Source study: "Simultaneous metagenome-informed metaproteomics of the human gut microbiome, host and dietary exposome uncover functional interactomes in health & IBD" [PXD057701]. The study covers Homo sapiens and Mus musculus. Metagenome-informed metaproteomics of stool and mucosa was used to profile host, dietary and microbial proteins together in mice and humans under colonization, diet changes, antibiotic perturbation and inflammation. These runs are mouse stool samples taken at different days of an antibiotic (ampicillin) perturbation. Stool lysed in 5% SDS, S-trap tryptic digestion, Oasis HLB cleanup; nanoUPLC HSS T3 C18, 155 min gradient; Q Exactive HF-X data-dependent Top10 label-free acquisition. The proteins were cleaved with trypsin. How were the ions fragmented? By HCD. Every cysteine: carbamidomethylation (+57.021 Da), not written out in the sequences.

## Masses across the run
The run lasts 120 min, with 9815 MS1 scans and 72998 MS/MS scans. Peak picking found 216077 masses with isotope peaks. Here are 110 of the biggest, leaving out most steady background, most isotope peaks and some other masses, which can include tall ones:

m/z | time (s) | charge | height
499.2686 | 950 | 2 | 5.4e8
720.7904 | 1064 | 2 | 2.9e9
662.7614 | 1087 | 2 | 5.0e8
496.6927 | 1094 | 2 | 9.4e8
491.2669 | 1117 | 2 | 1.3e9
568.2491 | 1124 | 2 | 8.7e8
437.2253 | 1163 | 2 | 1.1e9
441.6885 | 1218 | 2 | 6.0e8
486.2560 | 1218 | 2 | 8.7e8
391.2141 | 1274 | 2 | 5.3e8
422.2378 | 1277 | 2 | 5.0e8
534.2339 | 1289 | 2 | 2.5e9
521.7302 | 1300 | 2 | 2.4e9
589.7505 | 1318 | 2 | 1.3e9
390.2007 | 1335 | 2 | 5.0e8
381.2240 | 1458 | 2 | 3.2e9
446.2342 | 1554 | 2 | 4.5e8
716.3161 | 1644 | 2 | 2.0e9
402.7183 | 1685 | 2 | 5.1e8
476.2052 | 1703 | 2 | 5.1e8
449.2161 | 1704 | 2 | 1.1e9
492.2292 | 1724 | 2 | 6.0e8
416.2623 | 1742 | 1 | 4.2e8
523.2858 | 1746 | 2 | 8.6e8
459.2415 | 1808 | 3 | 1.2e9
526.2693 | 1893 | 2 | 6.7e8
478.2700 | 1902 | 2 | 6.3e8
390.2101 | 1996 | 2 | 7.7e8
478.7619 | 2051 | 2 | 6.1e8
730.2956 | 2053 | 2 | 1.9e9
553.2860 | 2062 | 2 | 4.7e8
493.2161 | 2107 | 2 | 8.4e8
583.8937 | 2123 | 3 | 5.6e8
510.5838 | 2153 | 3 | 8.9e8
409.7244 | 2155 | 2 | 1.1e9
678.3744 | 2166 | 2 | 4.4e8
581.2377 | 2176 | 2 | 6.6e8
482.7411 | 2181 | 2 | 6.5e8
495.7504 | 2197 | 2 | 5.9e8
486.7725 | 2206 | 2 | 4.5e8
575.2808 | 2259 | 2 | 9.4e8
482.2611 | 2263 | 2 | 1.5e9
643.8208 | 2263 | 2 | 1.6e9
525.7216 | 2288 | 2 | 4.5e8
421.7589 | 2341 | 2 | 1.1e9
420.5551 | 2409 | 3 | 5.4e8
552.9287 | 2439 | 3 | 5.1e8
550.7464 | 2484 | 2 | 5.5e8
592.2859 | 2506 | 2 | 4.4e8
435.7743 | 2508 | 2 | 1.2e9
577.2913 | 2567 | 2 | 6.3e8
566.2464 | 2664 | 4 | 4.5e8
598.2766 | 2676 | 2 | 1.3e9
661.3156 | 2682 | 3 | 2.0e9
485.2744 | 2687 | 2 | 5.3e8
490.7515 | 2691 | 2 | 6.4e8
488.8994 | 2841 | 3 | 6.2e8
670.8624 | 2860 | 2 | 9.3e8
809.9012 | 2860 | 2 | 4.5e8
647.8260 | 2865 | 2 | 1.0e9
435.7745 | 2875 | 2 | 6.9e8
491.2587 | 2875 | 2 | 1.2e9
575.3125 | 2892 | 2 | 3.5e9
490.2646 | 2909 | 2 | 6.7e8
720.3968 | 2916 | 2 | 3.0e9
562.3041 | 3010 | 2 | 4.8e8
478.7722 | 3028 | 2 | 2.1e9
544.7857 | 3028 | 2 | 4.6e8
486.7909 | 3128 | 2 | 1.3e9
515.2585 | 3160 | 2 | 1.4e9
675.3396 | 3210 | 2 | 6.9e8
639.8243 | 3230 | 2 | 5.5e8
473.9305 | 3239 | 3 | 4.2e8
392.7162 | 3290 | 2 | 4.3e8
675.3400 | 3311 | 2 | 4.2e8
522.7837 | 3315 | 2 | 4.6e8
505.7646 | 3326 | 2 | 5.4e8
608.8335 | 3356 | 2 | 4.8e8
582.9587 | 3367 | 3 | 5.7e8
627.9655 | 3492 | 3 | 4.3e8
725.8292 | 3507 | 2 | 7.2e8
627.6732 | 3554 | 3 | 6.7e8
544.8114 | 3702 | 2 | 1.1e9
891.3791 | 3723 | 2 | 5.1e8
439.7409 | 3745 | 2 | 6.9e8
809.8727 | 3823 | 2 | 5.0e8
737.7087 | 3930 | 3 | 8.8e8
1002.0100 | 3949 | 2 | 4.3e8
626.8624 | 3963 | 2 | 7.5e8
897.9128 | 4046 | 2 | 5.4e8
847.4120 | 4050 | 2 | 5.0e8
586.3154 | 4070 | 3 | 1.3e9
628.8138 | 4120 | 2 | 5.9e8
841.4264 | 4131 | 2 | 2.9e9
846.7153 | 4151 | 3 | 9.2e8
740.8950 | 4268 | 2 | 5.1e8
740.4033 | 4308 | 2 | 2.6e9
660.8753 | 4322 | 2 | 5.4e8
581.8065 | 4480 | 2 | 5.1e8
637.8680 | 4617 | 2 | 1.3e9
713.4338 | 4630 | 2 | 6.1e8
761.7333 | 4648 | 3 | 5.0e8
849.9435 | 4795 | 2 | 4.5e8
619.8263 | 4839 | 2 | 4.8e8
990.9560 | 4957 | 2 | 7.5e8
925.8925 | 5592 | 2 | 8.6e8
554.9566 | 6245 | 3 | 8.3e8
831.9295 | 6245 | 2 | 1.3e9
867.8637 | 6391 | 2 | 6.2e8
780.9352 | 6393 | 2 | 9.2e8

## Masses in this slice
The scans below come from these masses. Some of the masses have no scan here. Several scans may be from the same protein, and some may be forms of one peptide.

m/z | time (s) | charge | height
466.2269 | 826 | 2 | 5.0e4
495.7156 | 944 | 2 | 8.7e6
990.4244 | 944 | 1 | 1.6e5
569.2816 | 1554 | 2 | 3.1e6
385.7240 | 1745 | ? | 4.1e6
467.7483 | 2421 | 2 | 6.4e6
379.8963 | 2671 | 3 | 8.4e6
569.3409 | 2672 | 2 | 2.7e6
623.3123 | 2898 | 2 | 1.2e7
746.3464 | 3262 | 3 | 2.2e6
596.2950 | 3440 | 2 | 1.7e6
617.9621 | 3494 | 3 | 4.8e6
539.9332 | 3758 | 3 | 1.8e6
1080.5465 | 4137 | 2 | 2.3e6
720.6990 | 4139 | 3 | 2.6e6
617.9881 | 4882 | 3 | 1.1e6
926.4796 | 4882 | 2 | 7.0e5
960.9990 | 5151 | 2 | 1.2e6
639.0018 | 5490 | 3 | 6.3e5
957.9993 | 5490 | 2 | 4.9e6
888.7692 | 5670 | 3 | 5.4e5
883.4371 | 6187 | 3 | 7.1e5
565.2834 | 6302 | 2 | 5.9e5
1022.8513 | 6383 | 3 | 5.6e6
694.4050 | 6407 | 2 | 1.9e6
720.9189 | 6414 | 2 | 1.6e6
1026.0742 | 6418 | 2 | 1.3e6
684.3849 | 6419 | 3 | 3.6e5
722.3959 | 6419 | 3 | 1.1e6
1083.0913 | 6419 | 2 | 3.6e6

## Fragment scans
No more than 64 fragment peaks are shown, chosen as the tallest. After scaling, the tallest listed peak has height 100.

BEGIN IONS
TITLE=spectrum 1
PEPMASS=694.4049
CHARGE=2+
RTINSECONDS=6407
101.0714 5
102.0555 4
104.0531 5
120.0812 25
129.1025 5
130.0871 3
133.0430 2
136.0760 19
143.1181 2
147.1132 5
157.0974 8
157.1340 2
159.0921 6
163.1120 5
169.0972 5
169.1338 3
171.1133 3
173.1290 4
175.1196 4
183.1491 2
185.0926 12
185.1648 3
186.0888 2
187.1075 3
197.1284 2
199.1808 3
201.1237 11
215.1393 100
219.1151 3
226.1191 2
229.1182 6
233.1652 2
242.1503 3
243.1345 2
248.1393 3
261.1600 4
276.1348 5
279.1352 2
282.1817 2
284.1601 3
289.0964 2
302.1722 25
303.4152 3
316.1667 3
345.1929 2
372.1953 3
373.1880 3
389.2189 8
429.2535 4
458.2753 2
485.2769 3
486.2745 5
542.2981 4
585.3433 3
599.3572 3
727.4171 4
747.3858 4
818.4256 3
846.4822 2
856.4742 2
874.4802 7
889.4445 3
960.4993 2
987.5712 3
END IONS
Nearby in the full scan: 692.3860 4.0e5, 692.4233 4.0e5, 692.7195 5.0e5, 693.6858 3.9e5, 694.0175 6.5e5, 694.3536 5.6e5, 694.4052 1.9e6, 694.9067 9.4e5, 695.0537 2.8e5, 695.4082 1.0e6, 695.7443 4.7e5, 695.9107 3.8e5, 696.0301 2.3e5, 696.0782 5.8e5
Assigned peaks:
  101.07 a1
  120.08 Imm-F
  143.12 int. LG-CO
  157.10 int. SP-CO
  169.10 int. PA
  171.11 int. LG
  185.09 int. SP
  187.11 int. VS
  197.13 y2-H2O
  215.14 y2
  219.12 int. AF
  226.12 int. GPA
  233.17 int. FL-CO
  248.14 a2
  261.16 int. FL
  276.13 b2
  284.16 y3-H2O
  302.17 y3
  316.17 int. PAF
  372.20 b3-NH3
  373.19 int. GPAF
  389.22 b3
  429.25 int. PAFL
  485.28 b4-NH3
  542.30 b5-NH3
  727.42 b7
  856.47 b8-H2O
  874.48 b8
  987.57 b9
Top hit: QFLLGPAFLVSPV (very high, 99%)
Protein: Sucrase-isomaltase, intestinal (Mgam, A0A571BF69, Mus musculus)

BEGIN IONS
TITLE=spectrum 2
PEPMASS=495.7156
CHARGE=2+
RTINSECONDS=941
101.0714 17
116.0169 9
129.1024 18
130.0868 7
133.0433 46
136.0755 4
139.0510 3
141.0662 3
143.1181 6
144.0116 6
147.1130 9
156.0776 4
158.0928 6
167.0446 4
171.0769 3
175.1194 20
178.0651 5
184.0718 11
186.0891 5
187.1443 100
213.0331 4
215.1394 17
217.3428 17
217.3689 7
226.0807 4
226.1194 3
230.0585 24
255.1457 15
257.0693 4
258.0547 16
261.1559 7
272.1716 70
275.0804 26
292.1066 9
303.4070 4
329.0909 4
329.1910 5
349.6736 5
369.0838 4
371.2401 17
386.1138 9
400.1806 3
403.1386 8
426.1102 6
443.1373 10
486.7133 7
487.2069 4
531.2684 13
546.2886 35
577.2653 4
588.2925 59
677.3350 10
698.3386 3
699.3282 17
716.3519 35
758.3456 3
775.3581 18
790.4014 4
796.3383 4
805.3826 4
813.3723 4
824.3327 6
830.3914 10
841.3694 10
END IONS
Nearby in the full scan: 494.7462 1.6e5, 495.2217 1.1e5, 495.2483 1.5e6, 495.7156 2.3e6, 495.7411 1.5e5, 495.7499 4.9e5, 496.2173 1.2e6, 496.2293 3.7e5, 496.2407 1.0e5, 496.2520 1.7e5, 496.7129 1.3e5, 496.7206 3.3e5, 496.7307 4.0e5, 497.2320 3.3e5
Assigned peaks:
  101.07 Imm-Q
  133.04 a1
  158.09 y1-NH3
  175.12 y1
  186.09 int. QG
  255.15 y2-NH3
  257.07 b2-H2O
  258.05 b2-NH3
  272.17 y2
  275.08 b2
  371.24 y3
  386.11 b3-NH3
  403.14 b3
  443.14 b4-NH3
  486.71 precursor-H2O^2
  487.21 precursor-NH3^2
  531.27 y4
  588.29 y5
  699.33 y6-NH3
  716.35 y6
  813.37 y7-NH3
  830.39 y7
Top hit: CNQGCVPR (very high, 99%)
Protein: CUB and zona pellucida-like domain-containing protein 1 (Cuzd1, P70412, Mus musculus)

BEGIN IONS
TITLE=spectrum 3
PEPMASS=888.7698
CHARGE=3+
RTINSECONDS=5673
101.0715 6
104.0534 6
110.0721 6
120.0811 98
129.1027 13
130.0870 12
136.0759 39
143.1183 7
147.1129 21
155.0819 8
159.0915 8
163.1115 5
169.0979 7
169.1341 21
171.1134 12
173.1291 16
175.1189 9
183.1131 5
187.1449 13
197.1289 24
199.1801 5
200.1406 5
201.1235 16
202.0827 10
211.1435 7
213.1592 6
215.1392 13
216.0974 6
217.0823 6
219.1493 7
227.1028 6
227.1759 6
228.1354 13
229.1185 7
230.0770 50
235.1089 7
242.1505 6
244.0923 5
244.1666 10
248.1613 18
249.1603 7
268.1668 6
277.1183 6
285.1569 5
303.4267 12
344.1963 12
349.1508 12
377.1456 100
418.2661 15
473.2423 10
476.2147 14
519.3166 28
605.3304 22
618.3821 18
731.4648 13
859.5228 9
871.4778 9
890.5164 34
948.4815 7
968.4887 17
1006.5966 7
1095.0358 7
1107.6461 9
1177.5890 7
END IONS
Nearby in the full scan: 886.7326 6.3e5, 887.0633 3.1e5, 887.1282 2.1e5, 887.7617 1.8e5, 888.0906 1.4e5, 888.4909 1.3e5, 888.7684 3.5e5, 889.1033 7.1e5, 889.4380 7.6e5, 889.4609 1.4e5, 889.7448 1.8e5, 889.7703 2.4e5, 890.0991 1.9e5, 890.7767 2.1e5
Assigned peaks:
  101.07 Imm-Q
  104.05 Imm-M
  120.08 Imm-F
  129.10 y1-H2O
  130.09 y1-NH3
  143.12 int. GL-CO
  147.11 y1
  169.13 int. VP-CO
  171.11 int. GL
  187.14 int. LT-CO
  197.13 int. VP
  201.12 y4-NH3^2
  202.08 a2
  213.16 int. IV
  215.14 int. LT
  217.08 int. ES
  230.08 b2
  242.15 int. QI
  248.16 y2
  277.12 int. FE
  344.20 int. FVP
  349.15 a3
  377.15 b3
  418.27 y4
  473.24 int. PVFE
  476.21 b4
  519.32 y5
  618.38 y6
  731.46 y7
  859.52 y8
  1006.60 y9
  1095.04 y20^2
  1107.65 y10
Top hit: NDFVPVFESSSNSM(ox)TFQIVTGLTK (very high, 99%)
Protein: CUB and zona pellucida-like domain-containing protein 1 (Cuzd1, P70412, Mus musculus)

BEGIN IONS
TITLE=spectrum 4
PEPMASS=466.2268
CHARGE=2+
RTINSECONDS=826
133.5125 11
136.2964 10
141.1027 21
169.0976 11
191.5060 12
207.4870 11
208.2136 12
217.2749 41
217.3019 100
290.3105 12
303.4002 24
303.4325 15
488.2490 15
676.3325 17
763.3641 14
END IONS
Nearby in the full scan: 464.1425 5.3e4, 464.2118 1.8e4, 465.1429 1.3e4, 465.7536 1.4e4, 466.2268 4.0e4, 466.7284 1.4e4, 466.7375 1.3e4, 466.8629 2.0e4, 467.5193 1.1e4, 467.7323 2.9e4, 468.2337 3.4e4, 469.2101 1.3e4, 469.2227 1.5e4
Assigned peaks:
  141.10 a2
  169.10 b2
  488.25 y4
  676.33 y6
  763.36 y7
Top hit: APSSTPESR (moderate, 75%)
Protein: Sucrase-isomaltase, intestinal (Mgam, A0A571BF69, Mus musculus), if the peptide is right

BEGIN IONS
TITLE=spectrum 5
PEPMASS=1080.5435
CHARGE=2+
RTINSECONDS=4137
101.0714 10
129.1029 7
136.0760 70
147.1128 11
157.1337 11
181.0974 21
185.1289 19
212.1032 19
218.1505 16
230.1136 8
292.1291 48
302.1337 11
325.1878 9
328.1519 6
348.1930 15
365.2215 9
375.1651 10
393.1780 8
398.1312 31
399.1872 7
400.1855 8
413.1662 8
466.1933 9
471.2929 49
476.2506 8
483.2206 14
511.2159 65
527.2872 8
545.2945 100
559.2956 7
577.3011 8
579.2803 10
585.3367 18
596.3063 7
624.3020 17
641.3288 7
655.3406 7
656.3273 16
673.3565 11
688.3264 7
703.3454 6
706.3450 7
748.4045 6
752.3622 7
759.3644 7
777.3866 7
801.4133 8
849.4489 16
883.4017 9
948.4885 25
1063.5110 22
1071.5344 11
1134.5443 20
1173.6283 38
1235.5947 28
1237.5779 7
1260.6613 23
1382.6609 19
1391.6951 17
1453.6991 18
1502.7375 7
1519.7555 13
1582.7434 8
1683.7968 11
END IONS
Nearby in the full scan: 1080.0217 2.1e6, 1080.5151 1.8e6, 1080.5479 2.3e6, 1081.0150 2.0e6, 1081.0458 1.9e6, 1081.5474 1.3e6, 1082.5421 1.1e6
Assigned peaks:
  101.07 a1
  129.10 y1-H2O
  136.08 Imm-Y
  147.11 y1
  212.10 int. NP
  325.19 int. PQV
  375.17 int. YNP
  398.13 b4-NH3
  400.19 int. N(deam)GNL
  471.29 y4
  511.22 b5-NH3
  585.34 y5
  624.30 b6-NH3
  641.33 b6
  703.35 int. PQVTYN
  748.40 y6
  752.36 b7-NH3
  849.45 y7
  883.40 b8-NH3
  1071.53 precursor-H2O^2
  1173.63 y10
  1260.66 y11
  1391.70 y12
  1502.74 y13-NH3
  1519.76 y13
Top hit: QN(deam)GNLLQMSPQVTYNPNLK (high, 85%) or QNGN(deam)LLQMSPQVTYNPNLK (very low, 10%)
The doubt is over which residue is modified.
Protein: Sucrase-isomaltase, intestinal (Mgam, A0A571BF69, Mus musculus)

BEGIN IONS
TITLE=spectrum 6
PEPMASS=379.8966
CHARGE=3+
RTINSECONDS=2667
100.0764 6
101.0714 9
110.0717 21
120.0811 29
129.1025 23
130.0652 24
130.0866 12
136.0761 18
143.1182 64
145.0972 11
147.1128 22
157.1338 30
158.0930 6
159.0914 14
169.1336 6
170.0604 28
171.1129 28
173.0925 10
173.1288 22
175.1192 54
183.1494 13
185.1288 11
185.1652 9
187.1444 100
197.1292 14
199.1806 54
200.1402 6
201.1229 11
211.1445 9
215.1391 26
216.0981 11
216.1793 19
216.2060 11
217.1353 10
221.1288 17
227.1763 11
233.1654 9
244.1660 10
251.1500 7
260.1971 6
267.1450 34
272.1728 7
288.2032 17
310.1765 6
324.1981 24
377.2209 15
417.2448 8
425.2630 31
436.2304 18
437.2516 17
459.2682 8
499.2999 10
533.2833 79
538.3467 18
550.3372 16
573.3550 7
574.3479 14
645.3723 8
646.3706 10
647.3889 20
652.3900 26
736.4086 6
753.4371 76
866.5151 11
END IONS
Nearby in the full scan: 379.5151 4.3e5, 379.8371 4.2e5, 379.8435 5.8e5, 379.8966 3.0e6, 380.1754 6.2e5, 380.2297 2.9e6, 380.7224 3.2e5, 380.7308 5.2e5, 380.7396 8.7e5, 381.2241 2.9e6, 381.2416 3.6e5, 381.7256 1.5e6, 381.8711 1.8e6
Assigned peaks:
  110.07 Imm-H
  143.12 a2
  158.09 y1-NH3
  171.11 b2
  175.12 y1
  244.17 a3
  288.20 y2
  377.22 y6^2
  425.26 y3
  538.35 y4
  652.39 y5
  736.41 y6-NH3
  753.44 y6
  866.52 y7
Top hit: VATITNIHLR (very high, 99%)
Protein: Sucrase-isomaltase, intestinal (Mgam, A0A571BF69, Mus musculus)

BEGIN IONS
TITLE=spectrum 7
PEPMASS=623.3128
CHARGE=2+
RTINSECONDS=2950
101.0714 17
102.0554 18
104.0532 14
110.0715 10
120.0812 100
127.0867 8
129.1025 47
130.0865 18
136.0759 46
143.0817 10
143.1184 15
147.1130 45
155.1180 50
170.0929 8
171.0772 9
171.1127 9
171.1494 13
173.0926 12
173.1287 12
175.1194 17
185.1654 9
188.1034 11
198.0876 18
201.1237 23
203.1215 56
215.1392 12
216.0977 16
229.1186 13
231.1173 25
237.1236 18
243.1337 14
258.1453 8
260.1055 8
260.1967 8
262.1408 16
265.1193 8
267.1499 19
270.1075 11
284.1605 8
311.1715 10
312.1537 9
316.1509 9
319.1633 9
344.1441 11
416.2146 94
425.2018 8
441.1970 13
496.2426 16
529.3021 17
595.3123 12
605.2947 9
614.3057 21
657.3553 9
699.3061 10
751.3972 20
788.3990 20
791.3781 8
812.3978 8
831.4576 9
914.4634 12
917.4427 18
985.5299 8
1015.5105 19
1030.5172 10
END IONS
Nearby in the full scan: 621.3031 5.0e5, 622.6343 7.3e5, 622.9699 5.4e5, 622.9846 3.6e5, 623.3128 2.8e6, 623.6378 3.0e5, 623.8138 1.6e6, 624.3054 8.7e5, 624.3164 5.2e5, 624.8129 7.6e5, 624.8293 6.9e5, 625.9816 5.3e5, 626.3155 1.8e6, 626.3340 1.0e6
Assigned peaks:
  101.07 a1
  102.06 Imm-E
  104.05 Imm-M
  129.10 y1-H2O
  130.09 y1-NH3
  147.11 y1
  188.10 a2
  198.09 b2-H2O
  216.10 b2
  262.14 y2
  270.11 int. PGD
  311.17 b3-H2O
  312.15 b3-NH3
  319.16 y3
  416.21 y4
  441.20 b4-NH3
  529.30 y5
  614.31 precursor-H2O^2
  657.36 y6
  699.31 b6-H2O
  788.40 y7
  812.40 b7-H2O
  917.44 y8
  1030.52 y9
Top hit: QSIEMQLPGDK (very high, 99%)
Protein: Sucrase-isomaltase, intestinal (Mgam, A0A571BF69, Mus musculus)

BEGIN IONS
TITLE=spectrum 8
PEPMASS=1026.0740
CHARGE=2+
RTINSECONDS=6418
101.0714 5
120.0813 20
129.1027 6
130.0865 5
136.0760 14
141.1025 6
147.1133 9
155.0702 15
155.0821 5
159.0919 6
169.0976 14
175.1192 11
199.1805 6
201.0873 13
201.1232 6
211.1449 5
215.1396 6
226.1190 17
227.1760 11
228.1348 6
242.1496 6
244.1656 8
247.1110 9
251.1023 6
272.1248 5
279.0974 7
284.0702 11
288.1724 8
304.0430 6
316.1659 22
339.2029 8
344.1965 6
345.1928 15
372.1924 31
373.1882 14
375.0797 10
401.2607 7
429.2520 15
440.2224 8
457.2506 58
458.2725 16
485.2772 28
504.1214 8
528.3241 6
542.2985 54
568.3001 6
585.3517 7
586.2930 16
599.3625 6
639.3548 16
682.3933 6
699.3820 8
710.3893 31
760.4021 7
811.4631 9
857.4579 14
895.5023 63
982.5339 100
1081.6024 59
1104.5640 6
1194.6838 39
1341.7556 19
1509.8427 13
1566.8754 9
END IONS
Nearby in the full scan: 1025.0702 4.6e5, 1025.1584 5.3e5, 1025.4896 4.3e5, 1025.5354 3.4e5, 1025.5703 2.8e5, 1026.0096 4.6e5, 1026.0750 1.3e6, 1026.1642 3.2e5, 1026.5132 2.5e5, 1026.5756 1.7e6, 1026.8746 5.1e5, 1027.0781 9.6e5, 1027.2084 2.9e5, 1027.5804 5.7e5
Assigned peaks:
  101.07 Imm-Q
  120.08 Imm-F
  141.10 int. PA-CO
  155.08 int. GP
  169.10 int. PA
  175.12 y1
  199.18 int. LL-CO
  226.12 int. GPA
  227.18 int. LL
  316.17 int. PAF
  339.20 int. LGPA
  344.20 a3
  372.19 b3
  373.19 int. GPAF
  429.25 int. PAFL
  440.22 y4-NH3
  457.25 y4
  485.28 b4
  542.30 b5
  586.29 y5
  639.35 b6
  682.39 a7
  699.38 y6
  710.39 b7
  857.46 b8
  895.50 y8
  982.53 y9
  1081.60 y10
  1194.68 y11
  1341.76 y12
  1509.84 y14
  1566.88 y15
Top hit: (pyro)-QFLLGPAFLVSPVLEPNAR (very high, 99%)
Protein: Sucrase-isomaltase, intestinal (Mgam, A0A571BF69, Mus musculus)

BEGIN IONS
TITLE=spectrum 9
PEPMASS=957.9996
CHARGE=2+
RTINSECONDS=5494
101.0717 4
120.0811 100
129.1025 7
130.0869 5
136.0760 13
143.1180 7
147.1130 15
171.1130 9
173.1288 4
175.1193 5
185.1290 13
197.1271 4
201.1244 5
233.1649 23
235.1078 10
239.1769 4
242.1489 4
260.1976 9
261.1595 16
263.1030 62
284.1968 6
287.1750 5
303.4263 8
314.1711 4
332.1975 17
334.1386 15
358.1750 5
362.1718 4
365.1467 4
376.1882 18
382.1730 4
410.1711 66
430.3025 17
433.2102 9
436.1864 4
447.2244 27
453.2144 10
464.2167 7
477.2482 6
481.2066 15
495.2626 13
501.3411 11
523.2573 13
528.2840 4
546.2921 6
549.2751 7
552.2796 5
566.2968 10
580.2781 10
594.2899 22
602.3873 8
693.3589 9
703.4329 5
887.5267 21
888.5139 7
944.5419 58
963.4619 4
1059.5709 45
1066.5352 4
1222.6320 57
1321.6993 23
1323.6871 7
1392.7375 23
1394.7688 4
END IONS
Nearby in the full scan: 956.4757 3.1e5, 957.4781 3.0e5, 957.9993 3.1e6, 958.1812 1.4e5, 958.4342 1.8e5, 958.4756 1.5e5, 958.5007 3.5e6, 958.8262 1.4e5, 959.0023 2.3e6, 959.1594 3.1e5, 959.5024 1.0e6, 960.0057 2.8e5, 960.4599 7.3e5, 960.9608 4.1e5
Assigned peaks:
  120.08 Imm-F
  129.10 y1-H2O
  130.09 y1-NH3
  136.08 Imm-Y
  143.12 int. AV-CO
  147.11 y1
  171.11 int. AV
  185.13 int. IA
  233.16 int. FI-CO
  235.11 a2
  242.15 int. AGL
  260.20 y2
  261.16 int. FI
  263.10 b2
  284.20 int. IAV
  332.20 int. FIA
  376.19 int. DFI
  382.17 a3
  410.17 b3
  430.30 y4
  447.22 int. DFIA
  495.26 a4
  501.34 y5
  523.26 b4
  566.30 a5
  594.29 b5
  602.39 y6
  693.36 b6
  703.43 y7
  887.53 y9
  944.54 y10
  1059.57 y11
  1222.63 y12
  1321.70 y13
  1392.74 y14
Top hit: FDFIAVYDGPSTTAGLLK (very high, 99%)
Protein: CUB and zona pellucida-like domain-containing protein 1 (Cuzd1, P70412, Mus musculus)

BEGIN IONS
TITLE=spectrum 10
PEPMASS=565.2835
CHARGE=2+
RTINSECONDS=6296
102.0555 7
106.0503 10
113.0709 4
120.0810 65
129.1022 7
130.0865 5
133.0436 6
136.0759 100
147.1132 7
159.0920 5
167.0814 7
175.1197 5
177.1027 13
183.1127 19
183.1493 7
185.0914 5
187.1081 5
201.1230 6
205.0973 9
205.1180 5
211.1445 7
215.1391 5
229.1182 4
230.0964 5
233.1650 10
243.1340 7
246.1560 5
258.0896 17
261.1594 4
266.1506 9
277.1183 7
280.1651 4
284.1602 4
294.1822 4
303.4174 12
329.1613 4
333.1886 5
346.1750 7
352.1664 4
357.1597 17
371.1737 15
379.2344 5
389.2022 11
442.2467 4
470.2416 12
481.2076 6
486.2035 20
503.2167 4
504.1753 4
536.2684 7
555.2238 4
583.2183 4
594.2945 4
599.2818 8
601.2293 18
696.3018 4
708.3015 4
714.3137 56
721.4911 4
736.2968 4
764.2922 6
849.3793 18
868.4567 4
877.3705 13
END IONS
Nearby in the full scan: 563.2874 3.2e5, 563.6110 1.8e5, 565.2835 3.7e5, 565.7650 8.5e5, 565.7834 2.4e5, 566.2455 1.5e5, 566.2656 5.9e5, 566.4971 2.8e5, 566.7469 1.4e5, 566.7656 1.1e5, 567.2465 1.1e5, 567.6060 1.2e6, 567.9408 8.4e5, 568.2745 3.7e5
Assigned peaks:
  102.06 Imm-E
  106.05 y1
  120.08 Imm-F
  177.10 a2
  187.11 y2-H2O
  205.10 b2
  205.12 y2
  266.15 int. PSV-H2O
  284.16 int. PSV
  352.17 b3
  389.20 y4
  481.21 b4
  536.27 y5
  594.29 b5
Top hit: GFFELFPSVS (high, 85%)
Protein: Aspartyl aminopeptidase (Dnpep, Q9Z2W0, Mus musculus)

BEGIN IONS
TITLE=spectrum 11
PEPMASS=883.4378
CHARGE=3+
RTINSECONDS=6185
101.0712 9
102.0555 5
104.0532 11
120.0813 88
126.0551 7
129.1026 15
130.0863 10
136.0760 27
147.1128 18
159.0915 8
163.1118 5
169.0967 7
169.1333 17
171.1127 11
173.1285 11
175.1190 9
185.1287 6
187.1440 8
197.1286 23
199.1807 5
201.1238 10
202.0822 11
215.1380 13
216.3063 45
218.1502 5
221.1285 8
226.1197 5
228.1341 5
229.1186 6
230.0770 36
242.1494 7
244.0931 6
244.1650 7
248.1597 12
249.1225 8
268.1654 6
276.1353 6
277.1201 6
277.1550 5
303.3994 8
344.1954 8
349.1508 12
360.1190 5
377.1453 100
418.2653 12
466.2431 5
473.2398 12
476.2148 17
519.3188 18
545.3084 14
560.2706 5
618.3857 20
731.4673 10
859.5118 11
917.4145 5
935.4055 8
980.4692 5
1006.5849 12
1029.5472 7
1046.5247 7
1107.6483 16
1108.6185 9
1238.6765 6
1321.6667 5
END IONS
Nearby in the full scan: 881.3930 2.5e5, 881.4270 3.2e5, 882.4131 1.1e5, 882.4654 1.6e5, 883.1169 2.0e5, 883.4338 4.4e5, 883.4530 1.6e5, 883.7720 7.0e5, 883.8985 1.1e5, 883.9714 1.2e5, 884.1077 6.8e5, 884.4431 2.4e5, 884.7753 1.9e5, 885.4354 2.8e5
Relative to scan 3, this peptide measures about 16.00 Da lighter. Recurring here: scan 3's y2, y4, y5, y6, y7, y8, y9 and y10.
Assigned peaks:
  101.07 Imm-Q
  102.06 Imm-E
  104.05 Imm-M
  120.08 Imm-F
  129.10 y1-H2O
  130.09 y1-NH3
  147.11 y1
  169.13 int. VP-CO
  171.11 int. GL
  187.14 int. LT-CO
  197.13 int. VP
  201.12 y4-NH3^2
  202.08 a2
  215.14 int. LT
  221.13 int. TF-CO
  230.08 b2
  242.15 int. QI
  248.16 y2
  249.12 int. TF
  276.14 int. FQ
  277.12 int. FE
  344.20 int. FVP
  349.15 a3
  360.12 b3-NH3
  377.15 b3
  418.27 y4
  473.24 int. PVFE
  476.21 b4
  519.32 y5
  545.31 y10-H2O^2
  560.27 int. PVFES
  618.39 y6
  731.47 y7
  859.51 y8
  980.47 y18-NH3^2
  1006.58 y9
  1107.65 y10
  1238.68 y11
Top hit: NDFVPVFESSSNSMTFQIVTGLTK (very high, 99%)
Protein: CUB and zona pellucida-like domain-containing protein 1 (Cuzd1, P70412, Mus musculus)

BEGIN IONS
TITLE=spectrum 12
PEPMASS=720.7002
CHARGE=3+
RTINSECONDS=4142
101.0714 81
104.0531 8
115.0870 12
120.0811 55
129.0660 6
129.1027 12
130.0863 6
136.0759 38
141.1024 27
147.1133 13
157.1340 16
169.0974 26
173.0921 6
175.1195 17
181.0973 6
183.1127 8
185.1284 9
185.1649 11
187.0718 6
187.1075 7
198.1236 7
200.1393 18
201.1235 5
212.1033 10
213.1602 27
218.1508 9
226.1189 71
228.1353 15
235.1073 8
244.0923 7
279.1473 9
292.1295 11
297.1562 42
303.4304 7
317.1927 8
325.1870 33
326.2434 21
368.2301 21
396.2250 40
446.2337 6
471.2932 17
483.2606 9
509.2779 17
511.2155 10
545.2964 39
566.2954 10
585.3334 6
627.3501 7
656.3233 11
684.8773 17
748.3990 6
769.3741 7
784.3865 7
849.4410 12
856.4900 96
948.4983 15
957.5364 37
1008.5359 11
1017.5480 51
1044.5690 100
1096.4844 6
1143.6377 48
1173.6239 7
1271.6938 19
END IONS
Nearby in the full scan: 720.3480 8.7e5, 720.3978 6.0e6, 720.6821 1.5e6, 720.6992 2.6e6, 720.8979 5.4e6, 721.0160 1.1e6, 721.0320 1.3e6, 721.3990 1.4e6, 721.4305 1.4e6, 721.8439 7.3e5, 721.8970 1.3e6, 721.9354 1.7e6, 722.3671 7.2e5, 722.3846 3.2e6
Same neutral mass as scan 5, at another charge and at about the same time. Shared peaks include scan 5's y1, y4, y5, y6, y7 and y10.
Assigned peaks:
  101.07 a1
  104.05 Imm-M
  129.10 y1-H2O
  130.09 y1-NH3
  136.08 Imm-Y
  147.11 y1
  244.09 b2
  471.29 y4
  511.22 b5-NH3
  585.33 y5
  748.40 y6
  769.37 b7
  849.44 y7
  948.50 y8
  1173.62 y10
Top hit: QN(deam)GNLLQMSPQVTYNPNLK (high, 90%)
Protein: Sucrase-isomaltase, intestinal (Mgam, A0A571BF69, Mus musculus)

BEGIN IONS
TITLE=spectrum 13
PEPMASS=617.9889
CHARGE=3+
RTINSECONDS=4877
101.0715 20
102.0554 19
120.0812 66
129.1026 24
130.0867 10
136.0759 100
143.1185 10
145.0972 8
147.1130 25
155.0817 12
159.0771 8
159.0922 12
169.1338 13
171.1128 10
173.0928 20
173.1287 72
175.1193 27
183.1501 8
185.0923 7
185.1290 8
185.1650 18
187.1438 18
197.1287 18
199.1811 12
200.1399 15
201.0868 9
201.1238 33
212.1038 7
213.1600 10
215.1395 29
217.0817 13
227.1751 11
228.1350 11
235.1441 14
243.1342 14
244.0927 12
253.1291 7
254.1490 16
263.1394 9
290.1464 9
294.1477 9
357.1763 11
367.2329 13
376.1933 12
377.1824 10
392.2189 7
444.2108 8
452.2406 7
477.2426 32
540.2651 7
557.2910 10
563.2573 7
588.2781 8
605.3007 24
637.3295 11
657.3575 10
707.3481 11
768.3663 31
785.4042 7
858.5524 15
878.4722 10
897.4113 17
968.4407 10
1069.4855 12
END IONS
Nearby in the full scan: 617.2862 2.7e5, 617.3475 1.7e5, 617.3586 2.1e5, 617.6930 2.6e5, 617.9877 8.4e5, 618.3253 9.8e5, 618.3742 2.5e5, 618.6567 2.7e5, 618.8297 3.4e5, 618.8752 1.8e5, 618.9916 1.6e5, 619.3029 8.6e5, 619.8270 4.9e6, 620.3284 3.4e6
Assigned peaks:
  101.07 Imm-Q
  102.06 Imm-E
  136.08 Imm-Y
  173.13 a2
  175.12 y1
  201.12 b2
  294.15 y5-H2O^2
  357.18 int. IEN
  376.19 y3
  444.21 b4
  477.24 y4
  540.27 b5-NH3
  557.29 b5
  588.28 y5-NH3
  605.30 y5
  768.37 y6
  897.41 y7
  968.44 y8
  1069.49 y9
Top hit: SIENILLTAEYQTSNR (very high, 99%)
Protein: Sucrase-isomaltase, intestinal (Mgam, A0A571BF69, Mus musculus)

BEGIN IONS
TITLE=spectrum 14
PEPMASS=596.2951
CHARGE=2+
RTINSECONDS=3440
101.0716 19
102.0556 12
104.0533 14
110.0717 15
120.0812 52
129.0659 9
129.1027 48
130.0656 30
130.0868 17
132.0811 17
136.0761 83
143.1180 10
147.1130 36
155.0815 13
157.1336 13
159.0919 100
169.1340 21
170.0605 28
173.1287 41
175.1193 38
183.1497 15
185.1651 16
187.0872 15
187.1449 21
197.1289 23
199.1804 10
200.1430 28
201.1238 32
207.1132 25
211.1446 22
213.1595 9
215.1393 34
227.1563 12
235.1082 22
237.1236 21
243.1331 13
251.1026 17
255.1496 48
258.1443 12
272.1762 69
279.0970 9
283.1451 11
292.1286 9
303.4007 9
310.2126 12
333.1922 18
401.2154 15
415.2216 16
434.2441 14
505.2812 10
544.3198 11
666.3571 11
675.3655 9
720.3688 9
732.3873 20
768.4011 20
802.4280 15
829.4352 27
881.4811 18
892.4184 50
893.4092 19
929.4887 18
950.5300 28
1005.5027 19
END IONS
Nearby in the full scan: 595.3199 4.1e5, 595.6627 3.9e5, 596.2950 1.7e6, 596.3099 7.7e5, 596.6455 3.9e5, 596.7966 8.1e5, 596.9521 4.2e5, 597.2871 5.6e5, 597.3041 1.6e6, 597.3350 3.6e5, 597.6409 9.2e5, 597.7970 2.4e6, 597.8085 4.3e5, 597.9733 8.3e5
Assigned peaks:
  129.10 y1-H2O
  130.09 y1-NH3
  147.11 y1
  159.09 Imm-W
  272.18 a2
  333.19 y2
  434.24 y3
  505.28 y4
  720.37 y6
  892.42 y8
  1005.50 y9
Top hit: WLGDNTATWK (very high, 98%)
Protein: Sucrase-isomaltase, intestinal (Mgam, A0A571BF69, Mus musculus)

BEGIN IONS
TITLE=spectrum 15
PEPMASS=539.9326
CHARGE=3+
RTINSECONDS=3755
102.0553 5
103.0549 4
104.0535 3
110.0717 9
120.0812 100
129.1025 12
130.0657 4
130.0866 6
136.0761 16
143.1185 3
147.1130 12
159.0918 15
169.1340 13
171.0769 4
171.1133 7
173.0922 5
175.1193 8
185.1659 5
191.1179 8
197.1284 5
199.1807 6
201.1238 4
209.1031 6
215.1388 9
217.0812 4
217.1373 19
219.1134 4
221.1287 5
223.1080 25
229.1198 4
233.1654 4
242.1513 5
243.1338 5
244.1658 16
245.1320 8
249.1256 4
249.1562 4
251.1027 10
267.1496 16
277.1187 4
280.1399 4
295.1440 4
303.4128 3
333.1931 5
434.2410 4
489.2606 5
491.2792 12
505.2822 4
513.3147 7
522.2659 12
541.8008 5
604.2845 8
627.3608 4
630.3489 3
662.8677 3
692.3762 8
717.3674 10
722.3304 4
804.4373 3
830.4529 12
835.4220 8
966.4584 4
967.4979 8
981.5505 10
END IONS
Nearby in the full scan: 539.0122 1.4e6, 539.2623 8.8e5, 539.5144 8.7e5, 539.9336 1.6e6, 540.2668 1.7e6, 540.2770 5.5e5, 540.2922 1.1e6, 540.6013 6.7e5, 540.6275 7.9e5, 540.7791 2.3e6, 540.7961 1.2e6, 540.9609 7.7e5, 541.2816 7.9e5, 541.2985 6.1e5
Compared with scan 14, the neutral mass is about 426.20 Da heavier. Recurring here: that scan's y1, y2, y3 and y4.
Assigned peaks:
  110.07 Imm-H
  120.08 Imm-F
  129.10 y1-H2O
  130.09 y1-NH3
  147.11 y1
  159.09 Imm-W
  191.12 a2
  219.11 b2
  280.14 int. AAH
  333.19 y2
  434.24 y3
  505.28 y4
Top hit: FAAHWLGDNTATWK (high, 90%)
Protein: Sucrase-isomaltase, intestinal (Mgam, A0A571BF69, Mus musculus)

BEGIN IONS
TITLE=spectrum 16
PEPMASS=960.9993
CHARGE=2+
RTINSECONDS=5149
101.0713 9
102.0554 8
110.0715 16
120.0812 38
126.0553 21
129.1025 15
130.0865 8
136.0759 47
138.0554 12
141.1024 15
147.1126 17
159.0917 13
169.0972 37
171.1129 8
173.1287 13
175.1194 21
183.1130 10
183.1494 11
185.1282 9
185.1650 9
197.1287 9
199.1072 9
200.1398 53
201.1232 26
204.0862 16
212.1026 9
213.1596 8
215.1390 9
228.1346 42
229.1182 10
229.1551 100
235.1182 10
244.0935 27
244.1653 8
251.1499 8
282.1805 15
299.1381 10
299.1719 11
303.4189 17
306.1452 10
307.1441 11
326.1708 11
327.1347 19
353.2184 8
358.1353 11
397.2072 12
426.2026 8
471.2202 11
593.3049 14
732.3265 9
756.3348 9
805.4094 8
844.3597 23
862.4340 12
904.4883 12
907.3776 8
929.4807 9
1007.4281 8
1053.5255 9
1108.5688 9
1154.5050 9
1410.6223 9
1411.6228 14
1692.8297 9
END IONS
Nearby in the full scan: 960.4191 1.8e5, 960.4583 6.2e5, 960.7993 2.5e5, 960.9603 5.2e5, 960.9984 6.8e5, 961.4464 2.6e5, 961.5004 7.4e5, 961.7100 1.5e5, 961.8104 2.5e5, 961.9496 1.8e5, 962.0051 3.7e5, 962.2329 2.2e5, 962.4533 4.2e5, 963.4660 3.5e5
Assigned peaks:
  102.06 Imm-E
  110.07 Imm-H
  120.08 Imm-F
  200.14 a2
  228.13 b2
  229.16 y2
  358.14 int. NEN
  471.22 b4
  732.33 b6
  1692.83 b15
Top hit: NINENFGPNTEIHLVPI (very low, 35%)
Protein: Aspartyl aminopeptidase (Dnpep, Q9Z2W0, Mus musculus), if the peptide is right

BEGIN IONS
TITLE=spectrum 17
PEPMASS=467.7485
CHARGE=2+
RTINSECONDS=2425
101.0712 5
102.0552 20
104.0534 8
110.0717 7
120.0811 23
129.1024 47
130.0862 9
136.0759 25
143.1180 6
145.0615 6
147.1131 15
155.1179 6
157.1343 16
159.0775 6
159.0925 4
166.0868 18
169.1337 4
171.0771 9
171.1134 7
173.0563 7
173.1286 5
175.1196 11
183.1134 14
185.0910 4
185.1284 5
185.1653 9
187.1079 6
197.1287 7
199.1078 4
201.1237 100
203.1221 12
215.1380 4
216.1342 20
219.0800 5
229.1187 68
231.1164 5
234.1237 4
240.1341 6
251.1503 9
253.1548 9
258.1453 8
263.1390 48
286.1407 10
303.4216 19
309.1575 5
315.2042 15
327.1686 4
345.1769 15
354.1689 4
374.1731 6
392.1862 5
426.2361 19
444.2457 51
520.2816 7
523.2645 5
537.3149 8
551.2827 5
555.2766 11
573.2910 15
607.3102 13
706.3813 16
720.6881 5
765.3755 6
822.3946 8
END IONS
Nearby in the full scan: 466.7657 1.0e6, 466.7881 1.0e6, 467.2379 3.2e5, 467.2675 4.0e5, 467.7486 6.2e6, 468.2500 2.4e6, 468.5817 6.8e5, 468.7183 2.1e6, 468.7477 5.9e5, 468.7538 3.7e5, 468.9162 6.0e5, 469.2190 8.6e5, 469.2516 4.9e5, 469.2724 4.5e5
Assigned peaks:
  102.06 Imm-E
  120.08 Imm-F
  166.09 y1
  201.12 a2
  229.12 b2
  263.14 y2
  315.20 int. VSK
  345.18 y6-NH3^2
  374.17 y3-H2O
  392.19 y3
  444.25 int. EVSK
  520.28 y4
  607.31 y5
  706.38 y6
Top hit: VEVSKEPF (very high, 99%)
Protein: Sucrase-isomaltase, intestinal (Mgam, A0A571BF69, Mus musculus)

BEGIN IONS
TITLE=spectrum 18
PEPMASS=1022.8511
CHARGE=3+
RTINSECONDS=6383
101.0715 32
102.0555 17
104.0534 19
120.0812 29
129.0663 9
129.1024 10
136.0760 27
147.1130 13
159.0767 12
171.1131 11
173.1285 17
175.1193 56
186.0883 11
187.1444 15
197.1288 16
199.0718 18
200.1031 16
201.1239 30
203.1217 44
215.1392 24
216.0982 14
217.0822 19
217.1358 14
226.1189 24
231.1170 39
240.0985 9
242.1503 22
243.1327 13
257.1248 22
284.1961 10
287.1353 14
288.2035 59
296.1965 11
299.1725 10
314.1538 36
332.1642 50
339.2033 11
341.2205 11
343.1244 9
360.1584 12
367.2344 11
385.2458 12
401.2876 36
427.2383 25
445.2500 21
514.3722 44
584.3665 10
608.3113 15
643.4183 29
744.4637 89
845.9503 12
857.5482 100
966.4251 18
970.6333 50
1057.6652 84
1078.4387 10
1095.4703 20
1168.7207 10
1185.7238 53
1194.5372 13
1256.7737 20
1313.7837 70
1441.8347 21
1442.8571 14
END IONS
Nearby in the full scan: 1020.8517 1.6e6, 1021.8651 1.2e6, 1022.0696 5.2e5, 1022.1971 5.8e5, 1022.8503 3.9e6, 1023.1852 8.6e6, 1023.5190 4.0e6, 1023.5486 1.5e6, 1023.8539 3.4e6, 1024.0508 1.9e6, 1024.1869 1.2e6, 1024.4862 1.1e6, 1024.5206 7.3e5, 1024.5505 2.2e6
Assigned peaks:
  101.07 Imm-Q
  102.06 Imm-E
  104.05 Imm-M
  129.07 int. GA
  136.08 Imm-Y
  159.08 int. SA
  173.13 int. VT-CO
  175.12 y1
  186.09 int. QG
  187.14 int. TL-CO
  197.13 int. TL-H2O
  199.07 int. SE-H2O
  200.10 int. AQ
  201.12 int. VT
  203.12 a2
  215.14 int. TL
  216.10 int. QS
  217.08 int. SE
  231.12 b2
  243.13 int. EL
  257.12 int. AQG
  287.14 int. SAQ
  288.20 y2
  314.15 b3-H2O
  332.16 b3
  401.29 y3
  427.24 b4-H2O
  445.25 b4
  514.37 y4
  608.31 b5
  643.42 y5
  744.46 y6
  857.55 y7
  966.43 b8
  970.63 y8
  1057.67 y9
  1078.44 b9-NH3
  1095.47 b9
  1185.72 y10
  1194.54 b10
  1313.78 y12
  1441.83 y13
Top hit: MVTLYDNEEVGSESAQGAQSLLTELILR (very high, 99%)
Protein: Aspartyl aminopeptidase (Dnpep, Q9Z2W0, Mus musculus)

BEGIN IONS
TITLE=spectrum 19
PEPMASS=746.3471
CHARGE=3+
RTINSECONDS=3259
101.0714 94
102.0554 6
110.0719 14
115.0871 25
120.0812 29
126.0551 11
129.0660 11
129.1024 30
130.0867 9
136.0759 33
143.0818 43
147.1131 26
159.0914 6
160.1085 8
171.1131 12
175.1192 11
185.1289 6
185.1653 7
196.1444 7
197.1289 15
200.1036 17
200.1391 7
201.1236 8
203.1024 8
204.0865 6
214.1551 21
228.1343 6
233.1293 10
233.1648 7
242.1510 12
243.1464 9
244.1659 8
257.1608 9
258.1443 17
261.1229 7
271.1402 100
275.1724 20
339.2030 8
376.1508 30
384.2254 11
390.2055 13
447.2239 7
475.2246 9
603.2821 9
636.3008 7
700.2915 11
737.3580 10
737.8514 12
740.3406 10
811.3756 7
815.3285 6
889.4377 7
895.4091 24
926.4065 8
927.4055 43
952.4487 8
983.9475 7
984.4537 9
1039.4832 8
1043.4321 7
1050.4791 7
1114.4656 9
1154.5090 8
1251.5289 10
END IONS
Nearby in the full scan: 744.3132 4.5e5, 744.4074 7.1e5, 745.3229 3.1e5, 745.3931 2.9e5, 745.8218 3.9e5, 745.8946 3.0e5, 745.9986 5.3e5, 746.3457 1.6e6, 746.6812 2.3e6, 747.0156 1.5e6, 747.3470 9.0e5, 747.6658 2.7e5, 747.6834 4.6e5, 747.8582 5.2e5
Assigned peaks:
  101.07 Imm-Q
  110.07 Imm-H
  115.09 a2
  129.10 y1-H2O
  130.09 y1-NH3
  136.08 Imm-Y
  143.08 b2
  147.11 y1
  200.10 int. AQ
  200.14 int. VQ-CO
  214.16 int. QL-CO
  228.13 int. VQ
  233.13 int. PY-CO
  242.15 int. QL
  243.15 a3
  257.16 y2-H2O
  258.14 y2-NH3
  261.12 int. PY
  271.14 b3
  275.17 y2
  339.20 int. QLP
  376.15 int. PYD
  384.23 b4
  390.21 y3
  603.28 int. PYDVQ
  636.30 y5-CH4SO
  700.29 y5
  740.34 precursor-H2O^3
  815.33 y6
  895.41 y15-CH4SO^2
  927.41 y15^2
  983.95 y16^2
  984.45 y16^2 M+1
  1043.43 y8
  1050.48 y9-CH4SO
  1114.47 y9
  1251.53 y10
Top hit: AAQLPYDVQHADIDYM(ox)DQK (very high, 99%)
Protein: Sucrase-isomaltase, intestinal (Mgam, A0A571BF69, Mus musculus)

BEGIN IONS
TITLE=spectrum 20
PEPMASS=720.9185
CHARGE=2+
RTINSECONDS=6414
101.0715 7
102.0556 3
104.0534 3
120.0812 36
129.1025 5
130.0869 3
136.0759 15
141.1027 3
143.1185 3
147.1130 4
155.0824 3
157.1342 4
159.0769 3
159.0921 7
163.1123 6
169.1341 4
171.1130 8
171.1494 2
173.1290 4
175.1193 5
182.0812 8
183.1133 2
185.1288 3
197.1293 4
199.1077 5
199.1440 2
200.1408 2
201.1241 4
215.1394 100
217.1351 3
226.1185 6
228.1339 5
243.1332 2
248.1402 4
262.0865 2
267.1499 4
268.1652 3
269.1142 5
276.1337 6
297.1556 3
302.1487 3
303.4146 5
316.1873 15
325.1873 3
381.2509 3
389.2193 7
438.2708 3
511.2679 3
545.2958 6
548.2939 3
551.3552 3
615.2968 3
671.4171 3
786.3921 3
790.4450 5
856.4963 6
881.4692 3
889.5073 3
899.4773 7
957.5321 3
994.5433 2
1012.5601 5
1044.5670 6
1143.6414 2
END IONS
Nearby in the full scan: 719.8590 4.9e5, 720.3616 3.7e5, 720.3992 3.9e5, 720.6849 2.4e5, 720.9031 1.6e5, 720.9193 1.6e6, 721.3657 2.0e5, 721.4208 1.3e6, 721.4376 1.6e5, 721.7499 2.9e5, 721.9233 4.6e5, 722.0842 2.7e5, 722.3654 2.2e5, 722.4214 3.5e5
Assigned peaks:
  101.07 a1
  120.08 Imm-F
  143.12 int. GL-CO
  155.08 int. GP
  159.09 Imm-W
  171.11 int. GL
  197.13 y2-H2O
  199.11 int. TP
  215.14 y2
  248.14 a2
  268.17 int. PGL
  276.13 b2
  316.19 y3
  325.19 int. GPGL
  381.25 int. PGLL
  389.22 b3
  615.30 b5-NH3
  786.39 b7
  881.47 b8-H2O
  899.48 b8
  994.54 b9-H2O
  1012.56 b9
Top hit: QFLWGPGLLITPV (high, 95%)
Protein: Sucrase-isomaltase, intestinal (Mgam, A0A571BF69, Mus musculus) (or a close relative)

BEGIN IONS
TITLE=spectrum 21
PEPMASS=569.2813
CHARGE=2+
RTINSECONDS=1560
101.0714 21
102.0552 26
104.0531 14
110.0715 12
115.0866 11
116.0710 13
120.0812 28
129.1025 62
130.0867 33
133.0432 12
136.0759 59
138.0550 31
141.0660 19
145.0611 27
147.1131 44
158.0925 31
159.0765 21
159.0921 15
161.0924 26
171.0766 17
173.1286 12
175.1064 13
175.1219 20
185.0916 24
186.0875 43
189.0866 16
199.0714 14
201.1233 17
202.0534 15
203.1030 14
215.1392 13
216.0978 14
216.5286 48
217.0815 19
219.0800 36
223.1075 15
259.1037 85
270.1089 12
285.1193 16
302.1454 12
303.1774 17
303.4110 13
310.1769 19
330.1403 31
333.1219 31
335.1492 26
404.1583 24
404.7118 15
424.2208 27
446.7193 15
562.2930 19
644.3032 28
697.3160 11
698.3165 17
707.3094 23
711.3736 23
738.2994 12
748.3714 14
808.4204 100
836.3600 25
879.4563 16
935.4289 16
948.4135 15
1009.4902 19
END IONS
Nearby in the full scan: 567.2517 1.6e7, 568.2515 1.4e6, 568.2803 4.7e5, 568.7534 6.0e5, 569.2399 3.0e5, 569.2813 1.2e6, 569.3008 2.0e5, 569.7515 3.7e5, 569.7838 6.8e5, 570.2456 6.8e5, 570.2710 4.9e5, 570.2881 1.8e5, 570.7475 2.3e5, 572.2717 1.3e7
Assigned peaks:
  129.10 y1-H2O
  130.09 y1-NH3
  136.08 Imm-Y
  145.06 b2
  147.11 y1
  259.10 b3
  302.15 a4
  310.18 y2
  330.14 b4
  404.71 y7^2
  424.22 y3
  697.32 b8-NH3
  711.37 y6
  808.42 y7
  879.46 y8
Top hit: SGNAPSSLNYK (very high, 99%)
Protein: Sucrase-isomaltase, intestinal (Mgam, A0A571BF69, Mus musculus)

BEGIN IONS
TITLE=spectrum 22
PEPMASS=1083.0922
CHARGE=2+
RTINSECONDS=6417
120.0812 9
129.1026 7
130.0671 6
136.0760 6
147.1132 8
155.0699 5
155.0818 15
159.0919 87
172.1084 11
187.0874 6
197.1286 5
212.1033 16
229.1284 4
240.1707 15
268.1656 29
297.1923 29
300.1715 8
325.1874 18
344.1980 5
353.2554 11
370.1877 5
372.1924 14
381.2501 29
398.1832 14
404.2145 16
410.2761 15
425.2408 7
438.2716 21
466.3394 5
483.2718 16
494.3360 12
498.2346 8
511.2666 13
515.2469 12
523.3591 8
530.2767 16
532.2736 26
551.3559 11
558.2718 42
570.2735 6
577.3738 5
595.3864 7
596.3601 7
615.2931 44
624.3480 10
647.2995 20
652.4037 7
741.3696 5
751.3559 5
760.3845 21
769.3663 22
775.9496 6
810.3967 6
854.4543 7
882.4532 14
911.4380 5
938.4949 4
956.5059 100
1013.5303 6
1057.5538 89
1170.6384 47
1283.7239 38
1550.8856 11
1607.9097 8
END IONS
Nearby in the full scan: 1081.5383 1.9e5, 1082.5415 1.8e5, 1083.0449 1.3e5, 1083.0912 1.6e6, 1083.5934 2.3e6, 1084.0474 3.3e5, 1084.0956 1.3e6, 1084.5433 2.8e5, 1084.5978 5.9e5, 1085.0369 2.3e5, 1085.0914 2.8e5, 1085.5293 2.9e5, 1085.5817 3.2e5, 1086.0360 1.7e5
Assigned peaks:
  120.08 Imm-F
  129.10 y1-H2O
  147.11 y1
  155.08 int. GP
  159.09 Imm-W
  197.13 int. PV
  212.10 int. GPG
  268.17 int. PGL
  300.17 int. LW
  325.19 int. GPGL
  344.20 a3
  372.19 b3
  381.25 int. PGLL
  398.18 int. WGPG
  404.21 y4
  425.24 int. PVLD
  494.34 int. PGLLI
  515.25 y5-NH3
  530.28 a4
  532.27 y5
  558.27 b4
  595.39 int. PGLLIT
  615.29 b5
  647.30 y6
  741.37 a7
  751.36 b7-H2O
  760.38 y7
  769.37 b7
  775.95 y15^2
  854.45 a8
  882.45 b8
  938.49 y9-H2O
  956.51 y9
  1057.55 y10
  1170.64 y11
  1283.72 y12
  1550.89 y15
  1607.91 y16
Top hit: (pyro)-QFLWGPGLLITPVLDQGAEK (very high, 99%)
Protein: Sucrase-isomaltase, intestinal (Mgam, A0A571BF69, Mus musculus)

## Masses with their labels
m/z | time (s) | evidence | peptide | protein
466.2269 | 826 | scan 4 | APSSTPESR (uncertain) | Mgam, if the peptide is right
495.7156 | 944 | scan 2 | CNQGCVPR | Cuzd1
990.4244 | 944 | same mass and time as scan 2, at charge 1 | CNQGCVPR | Cuzd1
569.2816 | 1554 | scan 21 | SGNAPSSLNYK | Mgam
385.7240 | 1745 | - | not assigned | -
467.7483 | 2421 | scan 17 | VEVSKEPF | Mgam
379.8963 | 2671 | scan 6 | VATITNIHLR | Mgam
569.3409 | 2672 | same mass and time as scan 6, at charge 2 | VATITNIHLR | Mgam
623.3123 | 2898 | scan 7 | QSIEMQLPGDK | Mgam
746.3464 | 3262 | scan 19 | AAQLPYDVQHADIDYM(ox)DQK | Mgam
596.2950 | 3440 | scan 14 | WLGDNTATWK | Mgam
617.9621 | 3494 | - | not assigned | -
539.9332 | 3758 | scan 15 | FAAHWLGDNTATWK | Mgam
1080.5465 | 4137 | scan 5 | QN(deam)GNLLQMSPQVTYNPNLK (site uncertain) | Mgam
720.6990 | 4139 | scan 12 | QN(deam)GNLLQMSPQVTYNPNLK | Mgam
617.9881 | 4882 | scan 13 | SIENILLTAEYQTSNR | Mgam
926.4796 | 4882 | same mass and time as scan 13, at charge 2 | SIENILLTAEYQTSNR | Mgam
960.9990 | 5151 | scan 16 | NINENFGPNTEIHLVPI (only a guess) | Dnpep, if the peptide is right
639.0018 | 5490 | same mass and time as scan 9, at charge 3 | FDFIAVYDGPSTTAGLLK | Cuzd1
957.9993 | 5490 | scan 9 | FDFIAVYDGPSTTAGLLK | Cuzd1
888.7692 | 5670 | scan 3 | NDFVPVFESSSNSM(ox)TFQIVTGLTK | Cuzd1
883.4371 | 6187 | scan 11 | NDFVPVFESSSNSMTFQIVTGLTK | Cuzd1
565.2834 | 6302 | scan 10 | GFFELFPSVS | Dnpep
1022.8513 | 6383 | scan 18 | MVTLYDNEEVGSESAQGAQSLLTELILR | Dnpep
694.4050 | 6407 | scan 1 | QFLLGPAFLVSPV | Mgam
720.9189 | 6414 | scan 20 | QFLWGPGLLITPV | Mgam (or a close relative)
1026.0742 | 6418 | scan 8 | (pyro)-QFLLGPAFLVSPVLEPNAR | Mgam
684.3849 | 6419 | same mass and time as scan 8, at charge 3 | (pyro)-QFLLGPAFLVSPVLEPNAR | Mgam
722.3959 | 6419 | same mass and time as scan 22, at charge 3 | (pyro)-QFLWGPGLLITPVLDQGAEK | Mgam
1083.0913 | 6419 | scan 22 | (pyro)-QFLWGPGLLITPVLDQGAEK | Mgam

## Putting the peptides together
- Scans 1, 5, 6, 7, 8, 12, 13, 14, 15, 17, 19, 20, 21 and 22: 13 peptides of Sucrase-isomaltase, intestinal (Mgam, A0A571BF69, Mus musculus). These scans cover residues 141-156, 180-198, 376-394, 595-608, 731-750, 774-784, 891-919 and 1627-1645 of its 3616 residues. 1 of the peptides could also come from a close relative. Scan 4 may belong here too.
- Scans 2, 3, 9 and 11: 3 peptides of CUB and zona pellucida-like domain-containing protein 1 (Cuzd1, P70412, Mus musculus). These scans cover residues 110-133, 209-226 and 512-519 of its 607 residues.
- Scans 10 and 18: 2 peptides of Aspartyl aminopeptidase (Dnpep, Q9Z2W0, Mus musculus). These scans cover residues 292-319 and 458-467 of its 473 residues. Scan 16 may belong here too.